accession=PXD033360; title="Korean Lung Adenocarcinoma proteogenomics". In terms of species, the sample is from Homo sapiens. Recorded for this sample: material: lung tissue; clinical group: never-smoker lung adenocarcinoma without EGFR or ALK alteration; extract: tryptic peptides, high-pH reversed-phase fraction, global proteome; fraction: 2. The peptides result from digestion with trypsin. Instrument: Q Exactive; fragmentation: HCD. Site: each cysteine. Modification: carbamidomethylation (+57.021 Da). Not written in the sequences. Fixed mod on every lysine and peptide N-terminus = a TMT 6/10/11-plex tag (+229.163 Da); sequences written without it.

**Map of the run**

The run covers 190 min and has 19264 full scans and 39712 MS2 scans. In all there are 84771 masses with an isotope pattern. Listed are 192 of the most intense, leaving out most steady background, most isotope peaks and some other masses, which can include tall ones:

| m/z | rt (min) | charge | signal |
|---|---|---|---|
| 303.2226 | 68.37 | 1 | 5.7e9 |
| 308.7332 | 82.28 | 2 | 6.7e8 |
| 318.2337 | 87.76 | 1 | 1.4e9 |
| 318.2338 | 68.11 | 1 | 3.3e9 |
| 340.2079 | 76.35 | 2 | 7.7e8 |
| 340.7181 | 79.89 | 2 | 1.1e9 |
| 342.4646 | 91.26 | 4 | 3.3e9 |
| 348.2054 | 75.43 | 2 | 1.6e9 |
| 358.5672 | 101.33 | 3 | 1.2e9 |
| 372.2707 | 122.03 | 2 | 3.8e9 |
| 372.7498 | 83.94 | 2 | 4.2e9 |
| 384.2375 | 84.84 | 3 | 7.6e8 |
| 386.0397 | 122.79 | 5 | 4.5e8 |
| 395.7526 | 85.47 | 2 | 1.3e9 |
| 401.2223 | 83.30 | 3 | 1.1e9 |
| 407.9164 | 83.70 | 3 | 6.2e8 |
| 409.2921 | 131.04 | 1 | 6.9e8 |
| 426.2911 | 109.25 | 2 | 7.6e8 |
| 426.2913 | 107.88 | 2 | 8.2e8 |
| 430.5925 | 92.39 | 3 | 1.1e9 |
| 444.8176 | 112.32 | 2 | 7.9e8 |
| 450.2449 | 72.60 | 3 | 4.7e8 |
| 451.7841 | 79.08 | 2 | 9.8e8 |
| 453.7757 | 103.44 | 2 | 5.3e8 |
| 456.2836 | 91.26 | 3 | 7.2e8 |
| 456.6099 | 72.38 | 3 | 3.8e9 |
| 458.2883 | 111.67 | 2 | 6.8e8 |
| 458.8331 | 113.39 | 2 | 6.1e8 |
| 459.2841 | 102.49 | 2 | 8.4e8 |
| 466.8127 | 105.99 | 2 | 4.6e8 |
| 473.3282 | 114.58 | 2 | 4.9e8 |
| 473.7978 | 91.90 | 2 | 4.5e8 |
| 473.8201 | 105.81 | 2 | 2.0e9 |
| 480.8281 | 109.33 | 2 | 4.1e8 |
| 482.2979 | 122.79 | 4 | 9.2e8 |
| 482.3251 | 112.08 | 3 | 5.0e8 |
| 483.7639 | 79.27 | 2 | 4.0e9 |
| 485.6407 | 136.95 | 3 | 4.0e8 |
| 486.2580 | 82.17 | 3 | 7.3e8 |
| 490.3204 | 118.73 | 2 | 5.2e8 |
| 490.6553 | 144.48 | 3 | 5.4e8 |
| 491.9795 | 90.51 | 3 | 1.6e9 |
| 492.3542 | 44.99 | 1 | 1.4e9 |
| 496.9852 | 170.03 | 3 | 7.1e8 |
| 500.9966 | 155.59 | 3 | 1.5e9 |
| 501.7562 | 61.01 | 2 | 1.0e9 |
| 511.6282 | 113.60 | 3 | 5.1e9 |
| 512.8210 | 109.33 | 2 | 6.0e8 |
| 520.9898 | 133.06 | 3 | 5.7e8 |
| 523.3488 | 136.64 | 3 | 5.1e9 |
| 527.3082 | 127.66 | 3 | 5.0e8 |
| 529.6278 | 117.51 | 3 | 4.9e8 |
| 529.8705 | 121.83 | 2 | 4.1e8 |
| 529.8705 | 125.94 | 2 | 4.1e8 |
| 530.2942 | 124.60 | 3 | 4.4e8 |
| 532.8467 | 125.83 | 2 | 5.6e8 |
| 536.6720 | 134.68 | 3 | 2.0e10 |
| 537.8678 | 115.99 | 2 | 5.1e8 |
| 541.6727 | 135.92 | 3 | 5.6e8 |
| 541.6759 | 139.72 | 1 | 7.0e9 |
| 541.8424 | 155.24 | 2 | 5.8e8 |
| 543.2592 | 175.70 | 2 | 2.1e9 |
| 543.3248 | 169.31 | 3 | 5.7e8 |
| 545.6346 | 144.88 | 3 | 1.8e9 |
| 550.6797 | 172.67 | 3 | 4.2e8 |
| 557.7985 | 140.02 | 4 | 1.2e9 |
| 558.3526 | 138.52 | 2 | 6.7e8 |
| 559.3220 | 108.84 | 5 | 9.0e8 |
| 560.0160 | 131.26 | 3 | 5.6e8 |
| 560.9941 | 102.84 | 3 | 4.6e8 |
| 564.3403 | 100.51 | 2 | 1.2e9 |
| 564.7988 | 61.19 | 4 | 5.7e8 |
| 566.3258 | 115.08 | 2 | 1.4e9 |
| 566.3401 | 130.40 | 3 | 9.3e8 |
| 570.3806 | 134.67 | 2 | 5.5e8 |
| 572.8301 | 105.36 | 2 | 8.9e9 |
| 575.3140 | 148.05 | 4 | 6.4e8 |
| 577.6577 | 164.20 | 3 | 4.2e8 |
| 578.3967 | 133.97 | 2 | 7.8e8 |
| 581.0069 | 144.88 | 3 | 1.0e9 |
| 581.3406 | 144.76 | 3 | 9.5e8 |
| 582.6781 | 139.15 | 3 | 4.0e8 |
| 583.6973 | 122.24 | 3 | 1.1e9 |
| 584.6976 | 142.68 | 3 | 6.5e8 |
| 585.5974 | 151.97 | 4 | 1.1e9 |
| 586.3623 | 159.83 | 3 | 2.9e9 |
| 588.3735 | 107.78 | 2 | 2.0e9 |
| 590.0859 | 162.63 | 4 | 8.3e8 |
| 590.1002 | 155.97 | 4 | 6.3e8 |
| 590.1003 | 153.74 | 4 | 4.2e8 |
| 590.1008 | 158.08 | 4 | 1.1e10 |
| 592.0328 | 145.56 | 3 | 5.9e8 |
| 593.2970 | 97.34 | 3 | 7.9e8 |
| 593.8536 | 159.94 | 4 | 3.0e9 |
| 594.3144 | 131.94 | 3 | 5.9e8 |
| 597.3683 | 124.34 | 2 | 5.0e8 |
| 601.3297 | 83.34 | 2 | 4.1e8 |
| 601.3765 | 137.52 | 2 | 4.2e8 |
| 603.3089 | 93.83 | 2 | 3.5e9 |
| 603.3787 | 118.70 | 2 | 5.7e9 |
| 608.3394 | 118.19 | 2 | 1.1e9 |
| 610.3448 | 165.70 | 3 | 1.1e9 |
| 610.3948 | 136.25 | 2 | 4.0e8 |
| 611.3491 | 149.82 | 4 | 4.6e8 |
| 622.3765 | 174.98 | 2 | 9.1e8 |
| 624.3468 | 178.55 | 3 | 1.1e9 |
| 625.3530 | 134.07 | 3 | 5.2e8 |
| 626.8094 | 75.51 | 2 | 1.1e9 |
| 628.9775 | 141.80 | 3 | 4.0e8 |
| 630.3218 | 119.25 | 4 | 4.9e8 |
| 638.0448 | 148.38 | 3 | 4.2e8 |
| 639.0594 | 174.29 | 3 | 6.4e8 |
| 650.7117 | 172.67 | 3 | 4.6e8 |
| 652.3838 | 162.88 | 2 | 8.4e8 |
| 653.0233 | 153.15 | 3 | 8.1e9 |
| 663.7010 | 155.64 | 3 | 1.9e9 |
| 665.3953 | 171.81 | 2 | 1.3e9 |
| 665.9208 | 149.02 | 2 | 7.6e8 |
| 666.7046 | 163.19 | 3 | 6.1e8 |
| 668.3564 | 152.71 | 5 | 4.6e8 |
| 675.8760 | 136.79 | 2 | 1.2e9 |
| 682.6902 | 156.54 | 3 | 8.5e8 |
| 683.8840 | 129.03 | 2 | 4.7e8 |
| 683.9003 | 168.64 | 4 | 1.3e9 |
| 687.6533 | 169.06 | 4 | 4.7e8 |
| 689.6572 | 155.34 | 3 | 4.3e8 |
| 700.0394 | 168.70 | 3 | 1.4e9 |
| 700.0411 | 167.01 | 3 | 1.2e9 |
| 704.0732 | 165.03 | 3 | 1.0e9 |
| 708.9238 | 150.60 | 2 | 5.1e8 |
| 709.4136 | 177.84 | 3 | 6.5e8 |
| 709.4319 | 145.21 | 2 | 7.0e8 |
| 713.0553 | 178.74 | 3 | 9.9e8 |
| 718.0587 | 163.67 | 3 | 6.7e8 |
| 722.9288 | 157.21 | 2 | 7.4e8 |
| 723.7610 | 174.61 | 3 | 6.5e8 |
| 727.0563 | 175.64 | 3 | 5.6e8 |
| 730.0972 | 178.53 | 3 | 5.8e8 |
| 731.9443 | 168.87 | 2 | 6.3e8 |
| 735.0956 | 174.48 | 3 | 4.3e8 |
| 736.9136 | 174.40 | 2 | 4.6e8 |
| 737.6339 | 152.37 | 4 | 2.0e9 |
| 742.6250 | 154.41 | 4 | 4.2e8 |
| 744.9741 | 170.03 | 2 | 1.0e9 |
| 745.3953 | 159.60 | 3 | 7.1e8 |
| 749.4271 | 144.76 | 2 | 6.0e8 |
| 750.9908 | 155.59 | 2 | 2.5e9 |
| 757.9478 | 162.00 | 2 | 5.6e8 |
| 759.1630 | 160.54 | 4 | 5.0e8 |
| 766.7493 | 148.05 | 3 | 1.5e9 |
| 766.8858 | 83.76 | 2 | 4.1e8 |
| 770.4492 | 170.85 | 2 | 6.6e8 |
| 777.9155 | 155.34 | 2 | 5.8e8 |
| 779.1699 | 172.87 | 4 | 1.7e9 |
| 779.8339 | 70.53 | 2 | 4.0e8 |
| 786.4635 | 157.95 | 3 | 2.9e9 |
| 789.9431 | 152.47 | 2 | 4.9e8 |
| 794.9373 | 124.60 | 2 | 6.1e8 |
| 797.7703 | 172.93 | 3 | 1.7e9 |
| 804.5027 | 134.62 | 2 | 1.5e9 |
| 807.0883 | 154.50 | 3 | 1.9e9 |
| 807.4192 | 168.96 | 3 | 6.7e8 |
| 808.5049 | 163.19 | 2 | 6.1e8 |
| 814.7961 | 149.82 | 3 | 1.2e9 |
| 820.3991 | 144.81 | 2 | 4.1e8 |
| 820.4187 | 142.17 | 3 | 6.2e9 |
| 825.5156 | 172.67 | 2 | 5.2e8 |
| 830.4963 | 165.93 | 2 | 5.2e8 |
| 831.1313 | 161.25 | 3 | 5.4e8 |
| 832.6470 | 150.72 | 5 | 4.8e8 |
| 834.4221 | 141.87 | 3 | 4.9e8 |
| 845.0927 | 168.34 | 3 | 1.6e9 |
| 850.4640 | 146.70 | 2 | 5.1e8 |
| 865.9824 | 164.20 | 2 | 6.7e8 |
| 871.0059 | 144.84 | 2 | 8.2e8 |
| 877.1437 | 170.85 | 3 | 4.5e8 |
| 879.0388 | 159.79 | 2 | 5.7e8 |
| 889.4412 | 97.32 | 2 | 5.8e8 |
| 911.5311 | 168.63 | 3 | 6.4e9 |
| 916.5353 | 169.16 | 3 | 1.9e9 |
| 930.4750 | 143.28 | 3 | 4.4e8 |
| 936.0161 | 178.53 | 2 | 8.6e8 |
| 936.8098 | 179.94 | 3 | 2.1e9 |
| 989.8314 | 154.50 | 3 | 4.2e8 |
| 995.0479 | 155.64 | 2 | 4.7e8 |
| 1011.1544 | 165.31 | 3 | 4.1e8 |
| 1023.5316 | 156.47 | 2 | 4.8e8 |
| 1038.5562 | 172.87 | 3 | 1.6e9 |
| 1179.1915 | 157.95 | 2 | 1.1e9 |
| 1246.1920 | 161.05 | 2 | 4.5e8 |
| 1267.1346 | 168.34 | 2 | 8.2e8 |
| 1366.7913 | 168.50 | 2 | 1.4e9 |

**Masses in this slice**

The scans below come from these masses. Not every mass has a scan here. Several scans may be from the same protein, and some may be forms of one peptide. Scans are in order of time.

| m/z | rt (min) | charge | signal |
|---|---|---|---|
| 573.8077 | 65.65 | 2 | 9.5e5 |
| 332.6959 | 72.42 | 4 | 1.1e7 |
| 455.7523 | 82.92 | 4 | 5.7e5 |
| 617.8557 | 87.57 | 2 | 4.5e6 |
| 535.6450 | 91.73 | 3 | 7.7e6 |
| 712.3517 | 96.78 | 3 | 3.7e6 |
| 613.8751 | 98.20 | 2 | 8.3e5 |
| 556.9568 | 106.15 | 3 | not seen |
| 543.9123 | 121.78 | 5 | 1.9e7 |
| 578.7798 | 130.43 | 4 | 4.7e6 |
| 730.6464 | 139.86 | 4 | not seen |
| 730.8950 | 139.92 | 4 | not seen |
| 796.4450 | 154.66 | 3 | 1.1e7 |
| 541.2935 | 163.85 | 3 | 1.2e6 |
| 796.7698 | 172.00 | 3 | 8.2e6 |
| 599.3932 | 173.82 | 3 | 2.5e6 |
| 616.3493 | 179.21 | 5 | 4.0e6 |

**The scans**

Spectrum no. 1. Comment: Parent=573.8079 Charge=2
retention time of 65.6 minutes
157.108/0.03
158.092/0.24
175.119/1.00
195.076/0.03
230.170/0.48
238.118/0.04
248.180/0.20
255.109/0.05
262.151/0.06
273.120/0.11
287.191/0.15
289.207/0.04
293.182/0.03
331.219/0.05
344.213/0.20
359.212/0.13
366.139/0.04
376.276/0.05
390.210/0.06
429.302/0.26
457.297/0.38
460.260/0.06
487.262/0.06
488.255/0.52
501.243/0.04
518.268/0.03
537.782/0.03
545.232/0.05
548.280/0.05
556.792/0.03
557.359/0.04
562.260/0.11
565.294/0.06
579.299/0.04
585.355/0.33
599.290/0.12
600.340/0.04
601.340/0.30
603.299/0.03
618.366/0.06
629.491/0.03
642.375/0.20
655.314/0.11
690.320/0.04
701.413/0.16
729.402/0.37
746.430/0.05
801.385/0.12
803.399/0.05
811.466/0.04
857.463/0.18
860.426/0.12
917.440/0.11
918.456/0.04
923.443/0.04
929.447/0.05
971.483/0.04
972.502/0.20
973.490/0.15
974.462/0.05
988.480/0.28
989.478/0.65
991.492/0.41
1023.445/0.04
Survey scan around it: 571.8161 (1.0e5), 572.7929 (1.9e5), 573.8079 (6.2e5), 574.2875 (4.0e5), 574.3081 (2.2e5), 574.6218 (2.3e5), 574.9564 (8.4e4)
Suggested sequence: GGLQGSQDR, secure
Source protein: YLP motif-containing protein 1 (YLPM1, P49750)
Fragment assignments:
157.108  y1-H2O
158.092  y1-NH3
175.119  y1
230.170  tag ion
273.120  y2-NH3
287.191  b1
344.213  b2
429.302  a3
457.297  b3
545.232  y5-NH3
557.359  a4
562.260  y5
565.294  prec-NH3^2+
585.355  b4
642.375  b5
690.320  y6
701.413  a6
729.402  b6
803.399  y7
857.463  b7
860.426  y8
972.502  b8

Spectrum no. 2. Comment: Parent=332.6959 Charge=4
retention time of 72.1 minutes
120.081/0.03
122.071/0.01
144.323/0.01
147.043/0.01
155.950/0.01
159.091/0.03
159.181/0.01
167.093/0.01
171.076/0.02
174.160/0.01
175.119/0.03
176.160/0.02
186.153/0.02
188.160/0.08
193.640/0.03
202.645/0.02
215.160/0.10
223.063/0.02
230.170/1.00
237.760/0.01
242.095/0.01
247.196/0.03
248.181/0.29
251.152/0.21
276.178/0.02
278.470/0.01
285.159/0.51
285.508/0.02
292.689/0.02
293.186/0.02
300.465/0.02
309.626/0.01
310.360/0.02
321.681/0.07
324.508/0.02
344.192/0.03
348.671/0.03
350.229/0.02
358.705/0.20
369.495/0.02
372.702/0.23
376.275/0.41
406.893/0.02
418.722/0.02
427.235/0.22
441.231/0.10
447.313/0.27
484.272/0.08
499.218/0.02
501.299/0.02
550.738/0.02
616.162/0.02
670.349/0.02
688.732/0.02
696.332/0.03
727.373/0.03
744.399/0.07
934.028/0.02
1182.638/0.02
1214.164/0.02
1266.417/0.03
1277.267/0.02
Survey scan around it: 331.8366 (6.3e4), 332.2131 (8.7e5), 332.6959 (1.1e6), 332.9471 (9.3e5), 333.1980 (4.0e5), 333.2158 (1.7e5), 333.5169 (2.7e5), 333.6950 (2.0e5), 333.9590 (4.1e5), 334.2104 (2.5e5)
Suggested sequence: RDWGHAK, secure
Source protein: GDP-mannose 4,6 dehydratase (GMDS, O60547)
Fragment assignments:
159.091  W immonium
193.640  b1^2+
230.170  tag ion
251.152  b2^2+
292.689  y3^2+
344.192  b3^2+
372.702  b4^2+
376.275  y1
441.231  b5^2+
447.313  y2
484.272  b2-NH3
501.299  b2
670.349  b3-NH3
727.373  b4-NH3
744.399  b4

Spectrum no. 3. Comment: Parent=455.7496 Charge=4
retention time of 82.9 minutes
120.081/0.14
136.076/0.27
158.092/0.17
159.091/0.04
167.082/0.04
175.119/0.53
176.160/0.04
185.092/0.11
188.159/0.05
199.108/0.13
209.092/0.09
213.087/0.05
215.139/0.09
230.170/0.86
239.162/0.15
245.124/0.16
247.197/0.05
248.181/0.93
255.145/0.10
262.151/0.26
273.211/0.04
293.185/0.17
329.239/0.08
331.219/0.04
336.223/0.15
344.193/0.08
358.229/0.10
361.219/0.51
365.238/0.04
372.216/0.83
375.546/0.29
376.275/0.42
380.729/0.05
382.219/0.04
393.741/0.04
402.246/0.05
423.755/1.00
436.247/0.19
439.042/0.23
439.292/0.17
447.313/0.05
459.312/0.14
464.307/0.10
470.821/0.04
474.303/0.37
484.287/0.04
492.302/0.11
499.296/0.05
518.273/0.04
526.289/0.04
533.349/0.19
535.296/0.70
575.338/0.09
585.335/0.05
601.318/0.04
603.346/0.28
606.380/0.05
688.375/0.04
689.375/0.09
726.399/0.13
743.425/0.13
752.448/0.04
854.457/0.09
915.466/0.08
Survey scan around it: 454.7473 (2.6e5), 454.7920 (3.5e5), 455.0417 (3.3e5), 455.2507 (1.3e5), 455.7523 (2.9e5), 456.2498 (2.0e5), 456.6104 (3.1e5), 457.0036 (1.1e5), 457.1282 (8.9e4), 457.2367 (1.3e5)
Suggested sequence: ERLDQPM(ox)TEIVSR with an M+1 precursor, probable or ERLDQP(ox)MTEIVSR with an M+1 precursor, outside chance
Source protein: Ubiquitin-like modifier-activating enzyme 1 (UBA1, P22314)
Fragment assignments (best match):
158.092  y1-NH3
175.119  y1
230.170  tag ion
245.124  y2-NH3
262.151  y2
331.219  a1
344.193  y3-NH3
361.219  y3
372.216  b4^2+
436.247  b5^2+
474.303  y4
585.335  y5-H2O
603.346  y5
726.399  b4-NH3
743.425  b4
854.457  b5-NH3

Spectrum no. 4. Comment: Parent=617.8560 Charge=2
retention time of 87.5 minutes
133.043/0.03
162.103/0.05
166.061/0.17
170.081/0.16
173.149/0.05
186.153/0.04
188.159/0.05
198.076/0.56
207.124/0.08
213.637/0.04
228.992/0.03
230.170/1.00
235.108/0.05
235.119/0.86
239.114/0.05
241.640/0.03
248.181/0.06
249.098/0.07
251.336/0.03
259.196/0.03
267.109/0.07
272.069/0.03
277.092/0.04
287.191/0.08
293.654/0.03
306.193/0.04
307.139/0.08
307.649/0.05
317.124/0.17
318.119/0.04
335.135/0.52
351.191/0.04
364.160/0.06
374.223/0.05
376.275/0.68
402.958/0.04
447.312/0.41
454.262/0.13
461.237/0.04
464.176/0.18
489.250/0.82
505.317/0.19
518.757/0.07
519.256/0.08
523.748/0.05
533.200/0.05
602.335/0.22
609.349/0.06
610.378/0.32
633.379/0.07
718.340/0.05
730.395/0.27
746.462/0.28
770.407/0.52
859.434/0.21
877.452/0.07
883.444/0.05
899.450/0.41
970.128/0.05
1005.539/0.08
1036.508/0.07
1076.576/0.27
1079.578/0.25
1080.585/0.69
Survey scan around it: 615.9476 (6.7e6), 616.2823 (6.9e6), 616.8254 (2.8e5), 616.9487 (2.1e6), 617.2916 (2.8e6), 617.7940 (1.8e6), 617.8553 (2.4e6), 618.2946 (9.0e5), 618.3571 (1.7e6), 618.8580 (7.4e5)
Suggested sequence: GSDLQEK, secure
Source protein: Ubiquitin-like modifier-activating enzyme 1 (UBA1, P22314)
Fragment assignments:
230.170  tag ion
259.196  a1
287.191  b1
374.223  b2
376.275  y1
489.250  b3
505.317  y2
602.335  b4
633.379  y3
730.395  b5
746.462  y4
859.434  b6

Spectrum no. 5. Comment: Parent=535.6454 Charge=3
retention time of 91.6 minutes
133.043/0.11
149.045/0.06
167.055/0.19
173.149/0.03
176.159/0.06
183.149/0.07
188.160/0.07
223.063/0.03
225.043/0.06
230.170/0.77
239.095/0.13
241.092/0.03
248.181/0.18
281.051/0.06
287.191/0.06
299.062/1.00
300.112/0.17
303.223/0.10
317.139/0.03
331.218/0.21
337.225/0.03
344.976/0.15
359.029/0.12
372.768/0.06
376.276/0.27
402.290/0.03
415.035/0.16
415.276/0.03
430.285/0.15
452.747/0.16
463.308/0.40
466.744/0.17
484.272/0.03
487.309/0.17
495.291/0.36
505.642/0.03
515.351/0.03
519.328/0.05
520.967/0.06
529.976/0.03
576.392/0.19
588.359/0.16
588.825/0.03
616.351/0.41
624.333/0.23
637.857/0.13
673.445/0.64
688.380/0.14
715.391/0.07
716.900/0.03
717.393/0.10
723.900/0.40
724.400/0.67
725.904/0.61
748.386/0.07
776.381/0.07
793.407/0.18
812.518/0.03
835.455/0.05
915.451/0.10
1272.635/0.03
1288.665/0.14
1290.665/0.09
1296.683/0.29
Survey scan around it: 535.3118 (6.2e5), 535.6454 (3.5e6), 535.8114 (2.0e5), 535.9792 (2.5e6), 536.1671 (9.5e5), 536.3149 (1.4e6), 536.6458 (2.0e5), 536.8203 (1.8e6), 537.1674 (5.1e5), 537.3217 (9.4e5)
Suggested sequence: TVGECRPLSK, secure
Source protein: Small ribosomal subunit protein uS17 (RPS11, P62280)
Fragment assignments:
133.043  C(cam) immonium
230.170  tag ion
303.223  a1
331.218  b1
337.225  y4^2+
376.276  y1
402.290  a2
415.276  y5^2+
430.285  b2
463.308  y2
466.744  b6^2+
487.309  b3
495.291  y6^2+
576.392  y3
588.359  a4
616.351  b4
637.857  y9^2+
673.445  y4
748.386  a5
776.381  b5
812.518  y5-NH3
915.451  b6-NH3

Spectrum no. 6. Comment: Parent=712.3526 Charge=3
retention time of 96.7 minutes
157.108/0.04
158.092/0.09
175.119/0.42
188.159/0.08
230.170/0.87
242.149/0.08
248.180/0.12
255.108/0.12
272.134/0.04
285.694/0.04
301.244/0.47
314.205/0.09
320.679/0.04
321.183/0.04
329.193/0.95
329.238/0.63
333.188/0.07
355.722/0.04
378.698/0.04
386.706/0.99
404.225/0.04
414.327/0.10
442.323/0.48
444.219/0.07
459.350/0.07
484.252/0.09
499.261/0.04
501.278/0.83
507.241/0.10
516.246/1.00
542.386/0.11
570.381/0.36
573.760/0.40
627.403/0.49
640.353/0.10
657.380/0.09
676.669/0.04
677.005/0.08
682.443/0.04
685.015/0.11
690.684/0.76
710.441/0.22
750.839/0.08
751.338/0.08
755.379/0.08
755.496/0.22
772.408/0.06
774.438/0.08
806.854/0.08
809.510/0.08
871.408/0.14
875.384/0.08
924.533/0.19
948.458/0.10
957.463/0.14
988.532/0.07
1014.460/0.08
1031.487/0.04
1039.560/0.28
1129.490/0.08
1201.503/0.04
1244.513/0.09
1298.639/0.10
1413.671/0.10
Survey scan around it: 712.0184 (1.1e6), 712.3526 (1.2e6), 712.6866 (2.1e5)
Suggested sequence: VLQGM(ox)VDDGSDDRPAGTR with an M+1 precursor, secure
Source protein: Isoform 2 of PDZ and LIM domain protein 3 (PDLIM3, Q53GG5-2) (or a close relative)
Fragment assignments:
157.108  y1-H2O
158.092  y1-NH3
175.119  y1
230.170  tag ion
242.149  internal LQ
272.134  internal DR
301.244  a1
320.679  y6-NH3^2+
321.183  y6-NH3^2+ 13C
329.193  y6^2+
329.238  b1
333.188  y3
386.706  y7^2+
404.225  y4
414.327  a2
442.323  b2
444.219  y8^2+
484.252  y5-NH3
501.278  y5
507.241  y10-H2O^2+
516.246  y10^2+
542.386  a3
570.381  b3
573.760  y11^2+
627.403  b4
640.353  y6-NH3
657.380  y6
690.684  prec-CH4SO^3+
710.441  b5-CH4SO
755.379  y7-NH3
772.408  y7
774.438  b5
809.510  b6-CH4SO
924.533  b7-CH4SO
988.532  b7
1014.460  y10-NH3
1031.487  y10
1039.560  b8-CH4SO
1129.490  y11-NH3
1244.513  y12-NH3
1298.639  b11-CH4SO
1413.671  b12-CH4SO

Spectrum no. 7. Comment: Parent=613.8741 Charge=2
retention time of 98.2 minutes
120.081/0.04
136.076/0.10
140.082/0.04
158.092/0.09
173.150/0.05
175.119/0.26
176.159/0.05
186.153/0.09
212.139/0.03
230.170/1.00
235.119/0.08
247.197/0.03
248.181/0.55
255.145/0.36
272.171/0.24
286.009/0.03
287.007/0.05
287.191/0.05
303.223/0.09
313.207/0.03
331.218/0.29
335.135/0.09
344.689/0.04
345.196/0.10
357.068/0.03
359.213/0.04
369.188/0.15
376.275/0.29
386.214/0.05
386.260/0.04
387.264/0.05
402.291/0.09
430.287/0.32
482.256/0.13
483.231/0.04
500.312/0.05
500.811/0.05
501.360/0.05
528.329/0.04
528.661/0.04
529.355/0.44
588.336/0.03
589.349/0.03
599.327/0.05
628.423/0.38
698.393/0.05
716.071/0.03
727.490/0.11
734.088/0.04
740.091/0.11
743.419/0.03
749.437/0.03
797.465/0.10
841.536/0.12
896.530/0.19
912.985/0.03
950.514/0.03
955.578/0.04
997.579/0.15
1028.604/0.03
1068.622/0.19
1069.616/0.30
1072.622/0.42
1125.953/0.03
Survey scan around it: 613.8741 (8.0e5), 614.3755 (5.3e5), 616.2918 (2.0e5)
Suggested sequence: TVVVVNNPR, secure
Source protein: Helicase SRCAP (SRCAP, Q6ZRS2)
Fragment assignments:
158.092  y1-NH3
175.119  y1
230.170  tag ion
255.145  y2-NH3
272.171  y2
303.223  a1
331.218  b1
369.188  y3-NH3
386.214  y3
402.291  a2
430.287  b2
483.231  y4-NH3
501.360  a3
529.355  b3
599.327  y5
628.423  b4
698.393  y6
727.490  b5
797.465  y7
841.536  b6
896.530  y8
955.578  b7

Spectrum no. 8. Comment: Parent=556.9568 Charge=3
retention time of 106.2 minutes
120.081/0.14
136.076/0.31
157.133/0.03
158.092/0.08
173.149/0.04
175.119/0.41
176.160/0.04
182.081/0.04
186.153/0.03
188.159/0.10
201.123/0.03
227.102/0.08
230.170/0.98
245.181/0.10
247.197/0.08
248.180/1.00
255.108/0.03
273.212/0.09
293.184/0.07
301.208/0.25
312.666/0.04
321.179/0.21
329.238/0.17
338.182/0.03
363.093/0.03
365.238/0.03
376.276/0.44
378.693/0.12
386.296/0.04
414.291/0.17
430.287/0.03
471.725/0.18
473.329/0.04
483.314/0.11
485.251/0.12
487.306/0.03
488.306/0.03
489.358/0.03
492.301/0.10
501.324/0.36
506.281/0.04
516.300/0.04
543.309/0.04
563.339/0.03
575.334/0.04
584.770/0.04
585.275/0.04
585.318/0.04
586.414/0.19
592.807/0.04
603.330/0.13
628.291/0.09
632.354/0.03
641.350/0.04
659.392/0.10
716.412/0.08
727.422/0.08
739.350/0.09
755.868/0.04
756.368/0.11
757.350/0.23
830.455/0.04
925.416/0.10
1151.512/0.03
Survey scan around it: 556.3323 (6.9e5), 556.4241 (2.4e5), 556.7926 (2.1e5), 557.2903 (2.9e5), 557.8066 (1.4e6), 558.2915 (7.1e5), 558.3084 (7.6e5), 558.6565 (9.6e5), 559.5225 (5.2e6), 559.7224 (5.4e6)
Suggested sequence: AISPEGEDRFYR, secure
Source protein: Rho GTPase-activating protein 32 (ARHGAP32, A7KAX9)
Fragment assignments:
120.081  F immonium
136.076  Y immonium
158.092  y1-NH3
175.119  y1
201.123  internal IS
227.102  internal PE
230.170  tag ion
273.212  a1
301.208  b1
312.666  y4-NH3^2+
321.179  y4^2+
338.182  y2
378.693  y5^2+
386.296  a2
414.291  b2
471.725  y7^2+
473.329  a3
483.314  b3-H2O
485.251  y3
501.324  b3
584.770  y9^2+
585.275  y9^2+ 13C
592.807  b9^2+
628.291  y10^2+
641.350  y4
727.422  b5
739.350  y5-NH3
925.416  y7-NH3
1151.512  y9-NH3

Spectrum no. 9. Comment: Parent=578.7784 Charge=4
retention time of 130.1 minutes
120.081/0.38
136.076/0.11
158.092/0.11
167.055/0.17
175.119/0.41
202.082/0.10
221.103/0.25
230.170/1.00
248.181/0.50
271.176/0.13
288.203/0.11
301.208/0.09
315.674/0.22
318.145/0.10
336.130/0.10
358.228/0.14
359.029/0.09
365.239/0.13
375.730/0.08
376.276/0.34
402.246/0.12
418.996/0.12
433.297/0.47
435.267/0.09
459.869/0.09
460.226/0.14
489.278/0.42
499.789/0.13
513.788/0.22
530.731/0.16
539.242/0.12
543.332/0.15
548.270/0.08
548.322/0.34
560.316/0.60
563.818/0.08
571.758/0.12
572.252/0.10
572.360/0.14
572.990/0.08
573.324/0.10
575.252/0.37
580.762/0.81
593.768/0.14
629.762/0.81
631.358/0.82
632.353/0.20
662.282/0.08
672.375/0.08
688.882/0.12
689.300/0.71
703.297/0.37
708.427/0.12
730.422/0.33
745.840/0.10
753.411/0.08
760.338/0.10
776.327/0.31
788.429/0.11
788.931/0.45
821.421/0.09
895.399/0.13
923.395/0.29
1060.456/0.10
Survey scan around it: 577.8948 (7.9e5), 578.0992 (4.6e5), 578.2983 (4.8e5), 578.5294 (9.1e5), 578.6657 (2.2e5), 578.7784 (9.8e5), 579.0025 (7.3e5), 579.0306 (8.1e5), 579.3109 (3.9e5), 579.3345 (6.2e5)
Suggested sequence: DDDSNFHM(ox)DFIVAASNLR, secure
Source protein: Ubiquitin-like modifier-activating enzyme 1 (UBA1, P22314)
Fragment assignments:
120.081  F immonium
158.092  y1-NH3
175.119  y1
230.170  tag ion
271.176  y2-NH3
288.203  y2
402.246  y3
460.226  b2
489.278  y4
530.731  b7^2+
560.316  y5
575.252  b3
631.358  y6
662.282  b4
730.422  y7
776.327  b5
895.399  a6
923.395  b6
1060.456  b7

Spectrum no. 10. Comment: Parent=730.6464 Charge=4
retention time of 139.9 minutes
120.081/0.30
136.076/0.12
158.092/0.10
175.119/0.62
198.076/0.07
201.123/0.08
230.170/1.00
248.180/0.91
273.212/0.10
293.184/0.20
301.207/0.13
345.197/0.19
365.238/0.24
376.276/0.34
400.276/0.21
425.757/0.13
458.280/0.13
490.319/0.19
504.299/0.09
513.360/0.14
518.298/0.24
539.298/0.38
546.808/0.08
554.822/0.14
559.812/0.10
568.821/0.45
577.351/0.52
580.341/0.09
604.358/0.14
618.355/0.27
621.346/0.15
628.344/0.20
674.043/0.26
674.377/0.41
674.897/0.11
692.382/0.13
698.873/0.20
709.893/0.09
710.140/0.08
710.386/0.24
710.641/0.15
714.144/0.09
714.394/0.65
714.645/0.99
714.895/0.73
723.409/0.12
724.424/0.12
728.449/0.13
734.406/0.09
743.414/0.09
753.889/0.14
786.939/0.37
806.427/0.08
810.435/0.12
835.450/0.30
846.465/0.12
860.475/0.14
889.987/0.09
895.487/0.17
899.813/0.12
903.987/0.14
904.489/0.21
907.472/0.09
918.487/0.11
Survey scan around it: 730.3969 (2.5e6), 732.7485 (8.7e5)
Suggested sequence: AVISQFQRPSTQFSLM(ox)QFSNK with an M+1 precursor, secure
Source protein: Integrin alpha-X (ITGAX, P20702)
Fragment assignments:
120.081  F immonium
230.170  tag ion
273.212  a1
301.207  b1
376.276  y1
400.276  b2
490.319  y2
513.360  b3
577.351  y3
580.341  b8^2+
714.394  b11-NH3^2+
714.895  b11-NH3^2+ 13C
724.424  y4
728.449  b5
786.939  b12^2+
835.450  y5-NH3
860.475  b13^2+
903.987  b14^2+
904.489  b14^2+ 13C

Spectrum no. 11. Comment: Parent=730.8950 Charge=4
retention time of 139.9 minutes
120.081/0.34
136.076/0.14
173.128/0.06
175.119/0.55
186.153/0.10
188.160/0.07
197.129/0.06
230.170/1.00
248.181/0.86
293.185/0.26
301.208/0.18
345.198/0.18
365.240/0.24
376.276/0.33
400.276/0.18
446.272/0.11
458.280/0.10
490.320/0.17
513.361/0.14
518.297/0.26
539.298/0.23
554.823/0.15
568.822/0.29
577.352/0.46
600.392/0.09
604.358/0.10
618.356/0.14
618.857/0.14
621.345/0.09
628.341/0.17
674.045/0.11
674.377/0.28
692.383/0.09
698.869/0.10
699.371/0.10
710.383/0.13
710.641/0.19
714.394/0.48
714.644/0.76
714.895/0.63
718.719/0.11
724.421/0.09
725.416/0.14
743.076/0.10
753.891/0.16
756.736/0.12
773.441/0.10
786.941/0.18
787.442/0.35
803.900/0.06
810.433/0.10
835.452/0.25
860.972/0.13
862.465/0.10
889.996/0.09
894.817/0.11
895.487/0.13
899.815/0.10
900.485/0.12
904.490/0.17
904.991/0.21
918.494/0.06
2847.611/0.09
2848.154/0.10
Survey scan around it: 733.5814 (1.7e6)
Suggested sequence: AVISQFQ(deam)RPSTQFSLM(ox)QFSNK with an M+1 precursor, outside chance or AVISQFQRPSTQ(deam)FSLM(ox)QFSNK with an M+1 precursor, outside chance or AVISQFQRPSTQFSLM(ox)QFSNK with an M+2 precursor, outside chance or AVISQ(deam)FQRPSTQFSLM(ox)QFSNK with an M+1 precursor, outside chance
Source protein: Integrin alpha-X (ITGAX, P20702)
Fragment assignments (best match):
120.081  F immonium
230.170  tag ion
301.208  b1
376.276  y1
400.276  b2
490.320  y2
513.361  b3
577.352  y3
600.392  b4
714.394  b11-H2O^2+
714.644  prec-CH4SO^4+
714.895  b11-NH3^2+
724.421  y4
835.452  y5-NH3
860.972  b13^2+
904.490  b14^2+
904.991  b14^2+ 13C

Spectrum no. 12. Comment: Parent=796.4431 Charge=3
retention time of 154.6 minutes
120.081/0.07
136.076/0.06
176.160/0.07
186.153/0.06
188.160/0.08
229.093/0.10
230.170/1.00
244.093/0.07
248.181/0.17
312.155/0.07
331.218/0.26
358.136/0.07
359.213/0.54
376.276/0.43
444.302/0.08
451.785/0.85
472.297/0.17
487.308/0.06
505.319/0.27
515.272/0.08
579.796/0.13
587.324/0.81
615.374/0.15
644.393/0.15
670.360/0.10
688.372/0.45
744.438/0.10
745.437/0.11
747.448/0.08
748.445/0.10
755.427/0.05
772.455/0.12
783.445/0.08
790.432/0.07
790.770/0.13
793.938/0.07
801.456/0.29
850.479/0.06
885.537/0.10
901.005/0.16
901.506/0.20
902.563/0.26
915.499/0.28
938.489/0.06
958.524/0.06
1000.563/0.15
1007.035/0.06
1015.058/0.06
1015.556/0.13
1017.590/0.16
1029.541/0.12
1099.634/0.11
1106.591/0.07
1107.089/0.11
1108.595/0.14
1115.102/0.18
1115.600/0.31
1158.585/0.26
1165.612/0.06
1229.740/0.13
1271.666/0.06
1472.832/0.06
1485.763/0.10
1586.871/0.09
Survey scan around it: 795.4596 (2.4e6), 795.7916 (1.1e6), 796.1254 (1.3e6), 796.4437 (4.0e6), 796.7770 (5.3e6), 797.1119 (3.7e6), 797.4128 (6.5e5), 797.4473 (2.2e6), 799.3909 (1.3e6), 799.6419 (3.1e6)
Suggested sequence: ELDTLNNEIVDLQREK, secure
Source protein: Epidermal growth factor receptor substrate 15 (EPS15, P42566)
Fragment assignments:
229.093  internal NN
230.170  tag ion
244.093  internal NE
331.218  y3^2+
358.136  internal NNE
359.213  b1
376.276  y1
444.302  a2
451.785  y5^2+
472.297  b2
487.308  y2-H2O
505.319  y2
587.324  b3
615.374  y8^2+
644.393  y3-NH3
670.360  b4-H2O
688.372  b4
772.455  y4-NH3
783.445  b5-H2O
790.770  prec-NH3^3+
793.938  y11^2+
801.456  b5
850.479  y12^2+
885.537  y5-NH3
901.005  y13^2+
901.506  y13^2+ 13C
902.563  y5
915.499  b6
958.524  y14^2+
1000.563  y6-NH3
1015.058  y15^2+
1015.556  y15^2+ 13C
1017.590  y6
1029.541  b7
1099.634  y7-NH3
1158.585  b8
1229.740  y8
1271.666  b9
1472.832  y10
1485.763  b11
1586.871  y11

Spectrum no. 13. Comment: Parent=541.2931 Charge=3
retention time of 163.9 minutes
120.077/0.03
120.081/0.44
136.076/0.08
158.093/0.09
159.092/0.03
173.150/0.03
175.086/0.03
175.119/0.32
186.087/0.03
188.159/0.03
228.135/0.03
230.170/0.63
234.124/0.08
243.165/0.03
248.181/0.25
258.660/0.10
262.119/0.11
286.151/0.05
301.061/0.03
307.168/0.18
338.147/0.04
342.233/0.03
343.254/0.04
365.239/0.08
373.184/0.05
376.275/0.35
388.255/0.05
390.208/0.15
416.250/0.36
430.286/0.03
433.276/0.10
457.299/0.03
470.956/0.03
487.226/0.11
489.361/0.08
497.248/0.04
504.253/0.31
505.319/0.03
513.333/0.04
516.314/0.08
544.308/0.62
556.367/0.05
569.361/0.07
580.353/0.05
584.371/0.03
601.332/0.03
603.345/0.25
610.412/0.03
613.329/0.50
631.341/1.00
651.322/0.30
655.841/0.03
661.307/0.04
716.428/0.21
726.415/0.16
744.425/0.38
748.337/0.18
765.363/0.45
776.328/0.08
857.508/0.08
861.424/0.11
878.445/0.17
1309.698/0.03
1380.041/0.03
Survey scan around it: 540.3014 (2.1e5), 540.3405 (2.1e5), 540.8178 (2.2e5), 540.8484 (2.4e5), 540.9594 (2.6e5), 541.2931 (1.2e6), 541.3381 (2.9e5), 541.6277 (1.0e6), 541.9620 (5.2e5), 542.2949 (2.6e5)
Suggested sequence: WQSLLNFNSQR, secure
Source protein: Helicase SRCAP (SRCAP, Q6ZRS2)
Fragment assignments:
120.081  F immonium
158.093  y1-NH3
159.092  W immonium
175.119  y1
228.135  internal LN
230.170  tag ion
234.124  internal NF-CO
262.119  internal NF
286.151  y2-NH3
373.184  y3-NH3
388.255  a1
390.208  y3
416.250  b1
487.226  y4-NH3
504.253  y4
516.314  a2
544.308  b2
603.345  a3
613.329  b3-H2O
631.341  b3
651.322  y5
716.428  a4
726.415  b4-H2O
744.425  b4
748.337  y6-NH3
765.363  y6
857.508  b5
861.424  y7-NH3
878.445  y7

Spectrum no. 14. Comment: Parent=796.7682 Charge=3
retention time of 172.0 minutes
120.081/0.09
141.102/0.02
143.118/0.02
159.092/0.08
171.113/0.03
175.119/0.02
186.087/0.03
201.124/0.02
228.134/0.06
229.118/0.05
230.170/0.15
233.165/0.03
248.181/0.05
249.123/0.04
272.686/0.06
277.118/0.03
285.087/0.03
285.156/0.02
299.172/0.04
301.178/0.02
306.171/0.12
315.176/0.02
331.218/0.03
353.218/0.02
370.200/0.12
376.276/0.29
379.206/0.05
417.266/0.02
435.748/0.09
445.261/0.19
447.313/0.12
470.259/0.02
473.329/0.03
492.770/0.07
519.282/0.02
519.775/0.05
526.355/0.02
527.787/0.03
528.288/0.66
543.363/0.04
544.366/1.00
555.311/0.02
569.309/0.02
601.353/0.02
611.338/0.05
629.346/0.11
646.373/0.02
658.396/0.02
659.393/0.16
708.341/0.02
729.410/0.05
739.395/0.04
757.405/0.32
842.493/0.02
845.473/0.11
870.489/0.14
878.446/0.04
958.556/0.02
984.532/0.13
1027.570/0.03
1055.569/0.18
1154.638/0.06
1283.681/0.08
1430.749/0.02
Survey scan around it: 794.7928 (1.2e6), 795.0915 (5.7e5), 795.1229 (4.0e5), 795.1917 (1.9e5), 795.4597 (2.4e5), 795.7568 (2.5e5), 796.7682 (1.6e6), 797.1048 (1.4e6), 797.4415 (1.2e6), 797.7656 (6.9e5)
Suggested sequence: TNPSQLNAVEFLWDPAK, secure
Source protein: Upstream-binding protein 1 (UBP1, Q9NZI7)
Fragment assignments:
120.081  F immonium
143.118  internal AV-CO
159.092  W immonium
171.113  internal AV
186.087  internal NA
201.124  internal VE-CO
228.134  internal LN
229.118  internal VE
230.170  tag ion
249.123  internal EF-CO
272.686  y3^2+
277.118  internal EF
285.156  internal NAV
299.172  internal LNA
331.218  b1
376.276  y1
417.266  a2
445.261  b2
447.313  y2
526.355  y3-H2O
544.366  y3
601.353  a4
611.338  b4-H2O
629.346  b4
659.393  y4
729.410  a5
739.395  b5-H2O
757.405  b5
842.493  a6
845.473  y5
870.489  b6
958.556  y6
984.532  b7
1027.570  a8
1055.569  b8
1154.638  b9
1283.681  b10
1430.749  b11

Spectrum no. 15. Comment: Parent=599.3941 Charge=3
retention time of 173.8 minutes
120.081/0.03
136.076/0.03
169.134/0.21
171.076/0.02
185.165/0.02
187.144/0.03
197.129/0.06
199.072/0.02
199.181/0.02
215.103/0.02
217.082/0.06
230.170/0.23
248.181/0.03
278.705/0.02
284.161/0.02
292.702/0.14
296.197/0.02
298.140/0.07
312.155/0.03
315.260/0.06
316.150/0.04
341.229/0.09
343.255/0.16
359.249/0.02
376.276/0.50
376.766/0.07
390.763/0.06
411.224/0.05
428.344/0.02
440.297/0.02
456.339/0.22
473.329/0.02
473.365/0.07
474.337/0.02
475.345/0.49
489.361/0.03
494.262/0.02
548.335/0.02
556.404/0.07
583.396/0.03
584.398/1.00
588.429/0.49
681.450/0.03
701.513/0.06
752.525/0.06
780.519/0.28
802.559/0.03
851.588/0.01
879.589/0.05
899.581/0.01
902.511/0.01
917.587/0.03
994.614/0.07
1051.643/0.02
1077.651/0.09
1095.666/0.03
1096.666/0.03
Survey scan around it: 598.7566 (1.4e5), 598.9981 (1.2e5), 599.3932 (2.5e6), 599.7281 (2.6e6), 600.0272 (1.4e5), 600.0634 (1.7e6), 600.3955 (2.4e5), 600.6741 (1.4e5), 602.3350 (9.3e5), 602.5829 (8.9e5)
Suggested sequence: LLQPVVDTILVK, secure
Source protein: Mitogen-activated protein kinase kinase kinase 1 (MAP3K1, Q13233)
Fragment assignments:
169.134  internal PV-CO
197.129  internal PV
199.072  internal DT-H2O
215.103  internal VD
217.082  internal DT
230.170  tag ion
296.197  internal PVV
298.140  internal VDT-H2O
315.260  a1
316.150  internal VDT
343.255  b1
359.249  y1-NH3
376.276  y1
411.224  internal PVVD
428.344  a2
456.339  b2
475.345  y2
556.404  a3
584.398  b3
588.429  y3
681.450  b4
701.513  y4
752.525  a5
780.519  b5
802.559  y5
851.588  a6
879.589  b6
899.581  y6-H2O
917.587  y6
994.614  b7
1077.651  b8-H2O
1095.666  b8
1096.666  b8 13C

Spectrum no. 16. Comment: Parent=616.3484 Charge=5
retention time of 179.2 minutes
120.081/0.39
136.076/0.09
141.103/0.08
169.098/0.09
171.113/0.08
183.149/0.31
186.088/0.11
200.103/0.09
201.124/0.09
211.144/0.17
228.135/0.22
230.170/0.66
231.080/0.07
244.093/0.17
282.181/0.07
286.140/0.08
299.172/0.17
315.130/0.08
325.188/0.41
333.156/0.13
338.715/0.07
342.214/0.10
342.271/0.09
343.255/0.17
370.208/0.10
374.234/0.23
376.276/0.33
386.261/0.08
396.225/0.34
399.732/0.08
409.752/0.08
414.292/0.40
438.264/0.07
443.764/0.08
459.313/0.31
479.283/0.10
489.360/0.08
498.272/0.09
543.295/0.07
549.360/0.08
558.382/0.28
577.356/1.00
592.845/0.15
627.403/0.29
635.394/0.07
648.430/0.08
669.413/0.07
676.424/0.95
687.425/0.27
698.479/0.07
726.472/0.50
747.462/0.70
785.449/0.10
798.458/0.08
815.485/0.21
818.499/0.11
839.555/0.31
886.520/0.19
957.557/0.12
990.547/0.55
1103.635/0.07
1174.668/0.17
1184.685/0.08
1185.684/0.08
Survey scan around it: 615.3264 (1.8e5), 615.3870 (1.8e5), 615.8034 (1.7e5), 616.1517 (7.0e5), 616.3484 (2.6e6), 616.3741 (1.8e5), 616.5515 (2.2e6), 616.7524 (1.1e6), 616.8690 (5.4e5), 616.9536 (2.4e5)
Suggested sequence: LAYVAAGDLAPINAFIGGLAAQEVM(ox)K, probable
Source protein: Ubiquitin-like modifier-activating enzyme 1 (UBA1, P22314)
Fragment assignments:
120.081  F immonium
136.076  Y immonium
200.103  internal AAG
228.135  internal IGG
230.170  tag ion
244.093  internal AGD
282.181  internal LAP
286.140  internal GDL
299.172  internal INA
315.130  internal AAGD
325.188  internal PIN
333.156  internal NAF
343.255  b1
376.276  y1
396.225  internal APIN
414.292  b2
459.313  y2-CH4SO
543.295  internal PINAF
549.360  a3
558.382  y3-CH4SO
577.356  b3
648.430  a4
676.424  b4
687.425  y4-CH4SO
747.462  b5
815.485  y5-CH4SO
818.499  b6
886.520  y6-CH4SO
957.557  y7-CH4SO
990.547  b8
1103.635  b9
1174.668  b10
1184.685  y10-CH4SO
1185.684  y10-CH4SO 13C

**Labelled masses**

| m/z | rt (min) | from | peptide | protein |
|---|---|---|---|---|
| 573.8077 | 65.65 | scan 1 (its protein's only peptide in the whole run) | GGLQGSQDR | YLPM1 (rests on one peptide) |
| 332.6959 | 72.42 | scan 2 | RDWGHAK | GMDS |
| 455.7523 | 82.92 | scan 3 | ERLDQPM(ox)TEIVSR with an M+1 precursor (site uncertain) | UBA1 |
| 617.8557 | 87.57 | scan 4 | GSDLQEK | UBA1 |
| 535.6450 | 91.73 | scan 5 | TVGECRPLSK | RPS11 |
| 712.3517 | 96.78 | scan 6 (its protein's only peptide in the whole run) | VLQGM(ox)VDDGSDDRPAGTR with an M+1 precursor | PDLIM3 (or a close relative) (rests on one peptide) |
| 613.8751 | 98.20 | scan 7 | TVVVVNNPR | SRCAP |
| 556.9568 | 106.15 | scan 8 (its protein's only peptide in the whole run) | AISPEGEDRFYR | ARHGAP32 (rests on one peptide) |
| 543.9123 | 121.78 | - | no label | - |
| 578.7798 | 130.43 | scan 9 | DDDSNFHM(ox)DFIVAASNLR | UBA1 |
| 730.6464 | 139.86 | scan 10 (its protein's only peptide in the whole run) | AVISQFQRPSTQFSLM(ox)QFSNK with an M+1 precursor | ITGAX (rests on one peptide) |
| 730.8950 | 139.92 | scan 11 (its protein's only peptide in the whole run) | AVISQFQ(deam)RPSTQFSLM(ox)QFSNK with an M+1 precursor (uncertain) | ITGAX (rests on one peptide) |
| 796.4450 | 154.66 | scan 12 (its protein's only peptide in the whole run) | ELDTLNNEIVDLQREK | EPS15 (rests on one peptide) |
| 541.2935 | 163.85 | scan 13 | WQSLLNFNSQR | SRCAP |
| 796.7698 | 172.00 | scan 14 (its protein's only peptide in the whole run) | TNPSQLNAVEFLWDPAK | UBP1 (rests on one peptide) |
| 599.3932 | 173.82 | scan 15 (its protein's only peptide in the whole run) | LLQPVVDTILVK | MAP3K1 (rests on one peptide) |
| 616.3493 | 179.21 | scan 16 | LAYVAAGDLAPINAFIGGLAAQEVM(ox)K | UBA1 |

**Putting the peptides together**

- Scans 3, 4, 9 and 16: 4 peptides of Ubiquitin-like modifier-activating enzyme 1 (UBA1, P22314). These scans cover residues 386-411, 459-465, 852-869 and 1009-1021 of its 1058 residues.
- Scans 7 and 13: 2 peptides of Helicase SRCAP (SRCAP, Q6ZRS2). These scans cover residues 759-769 and 1008-1016 of its 3230 residues.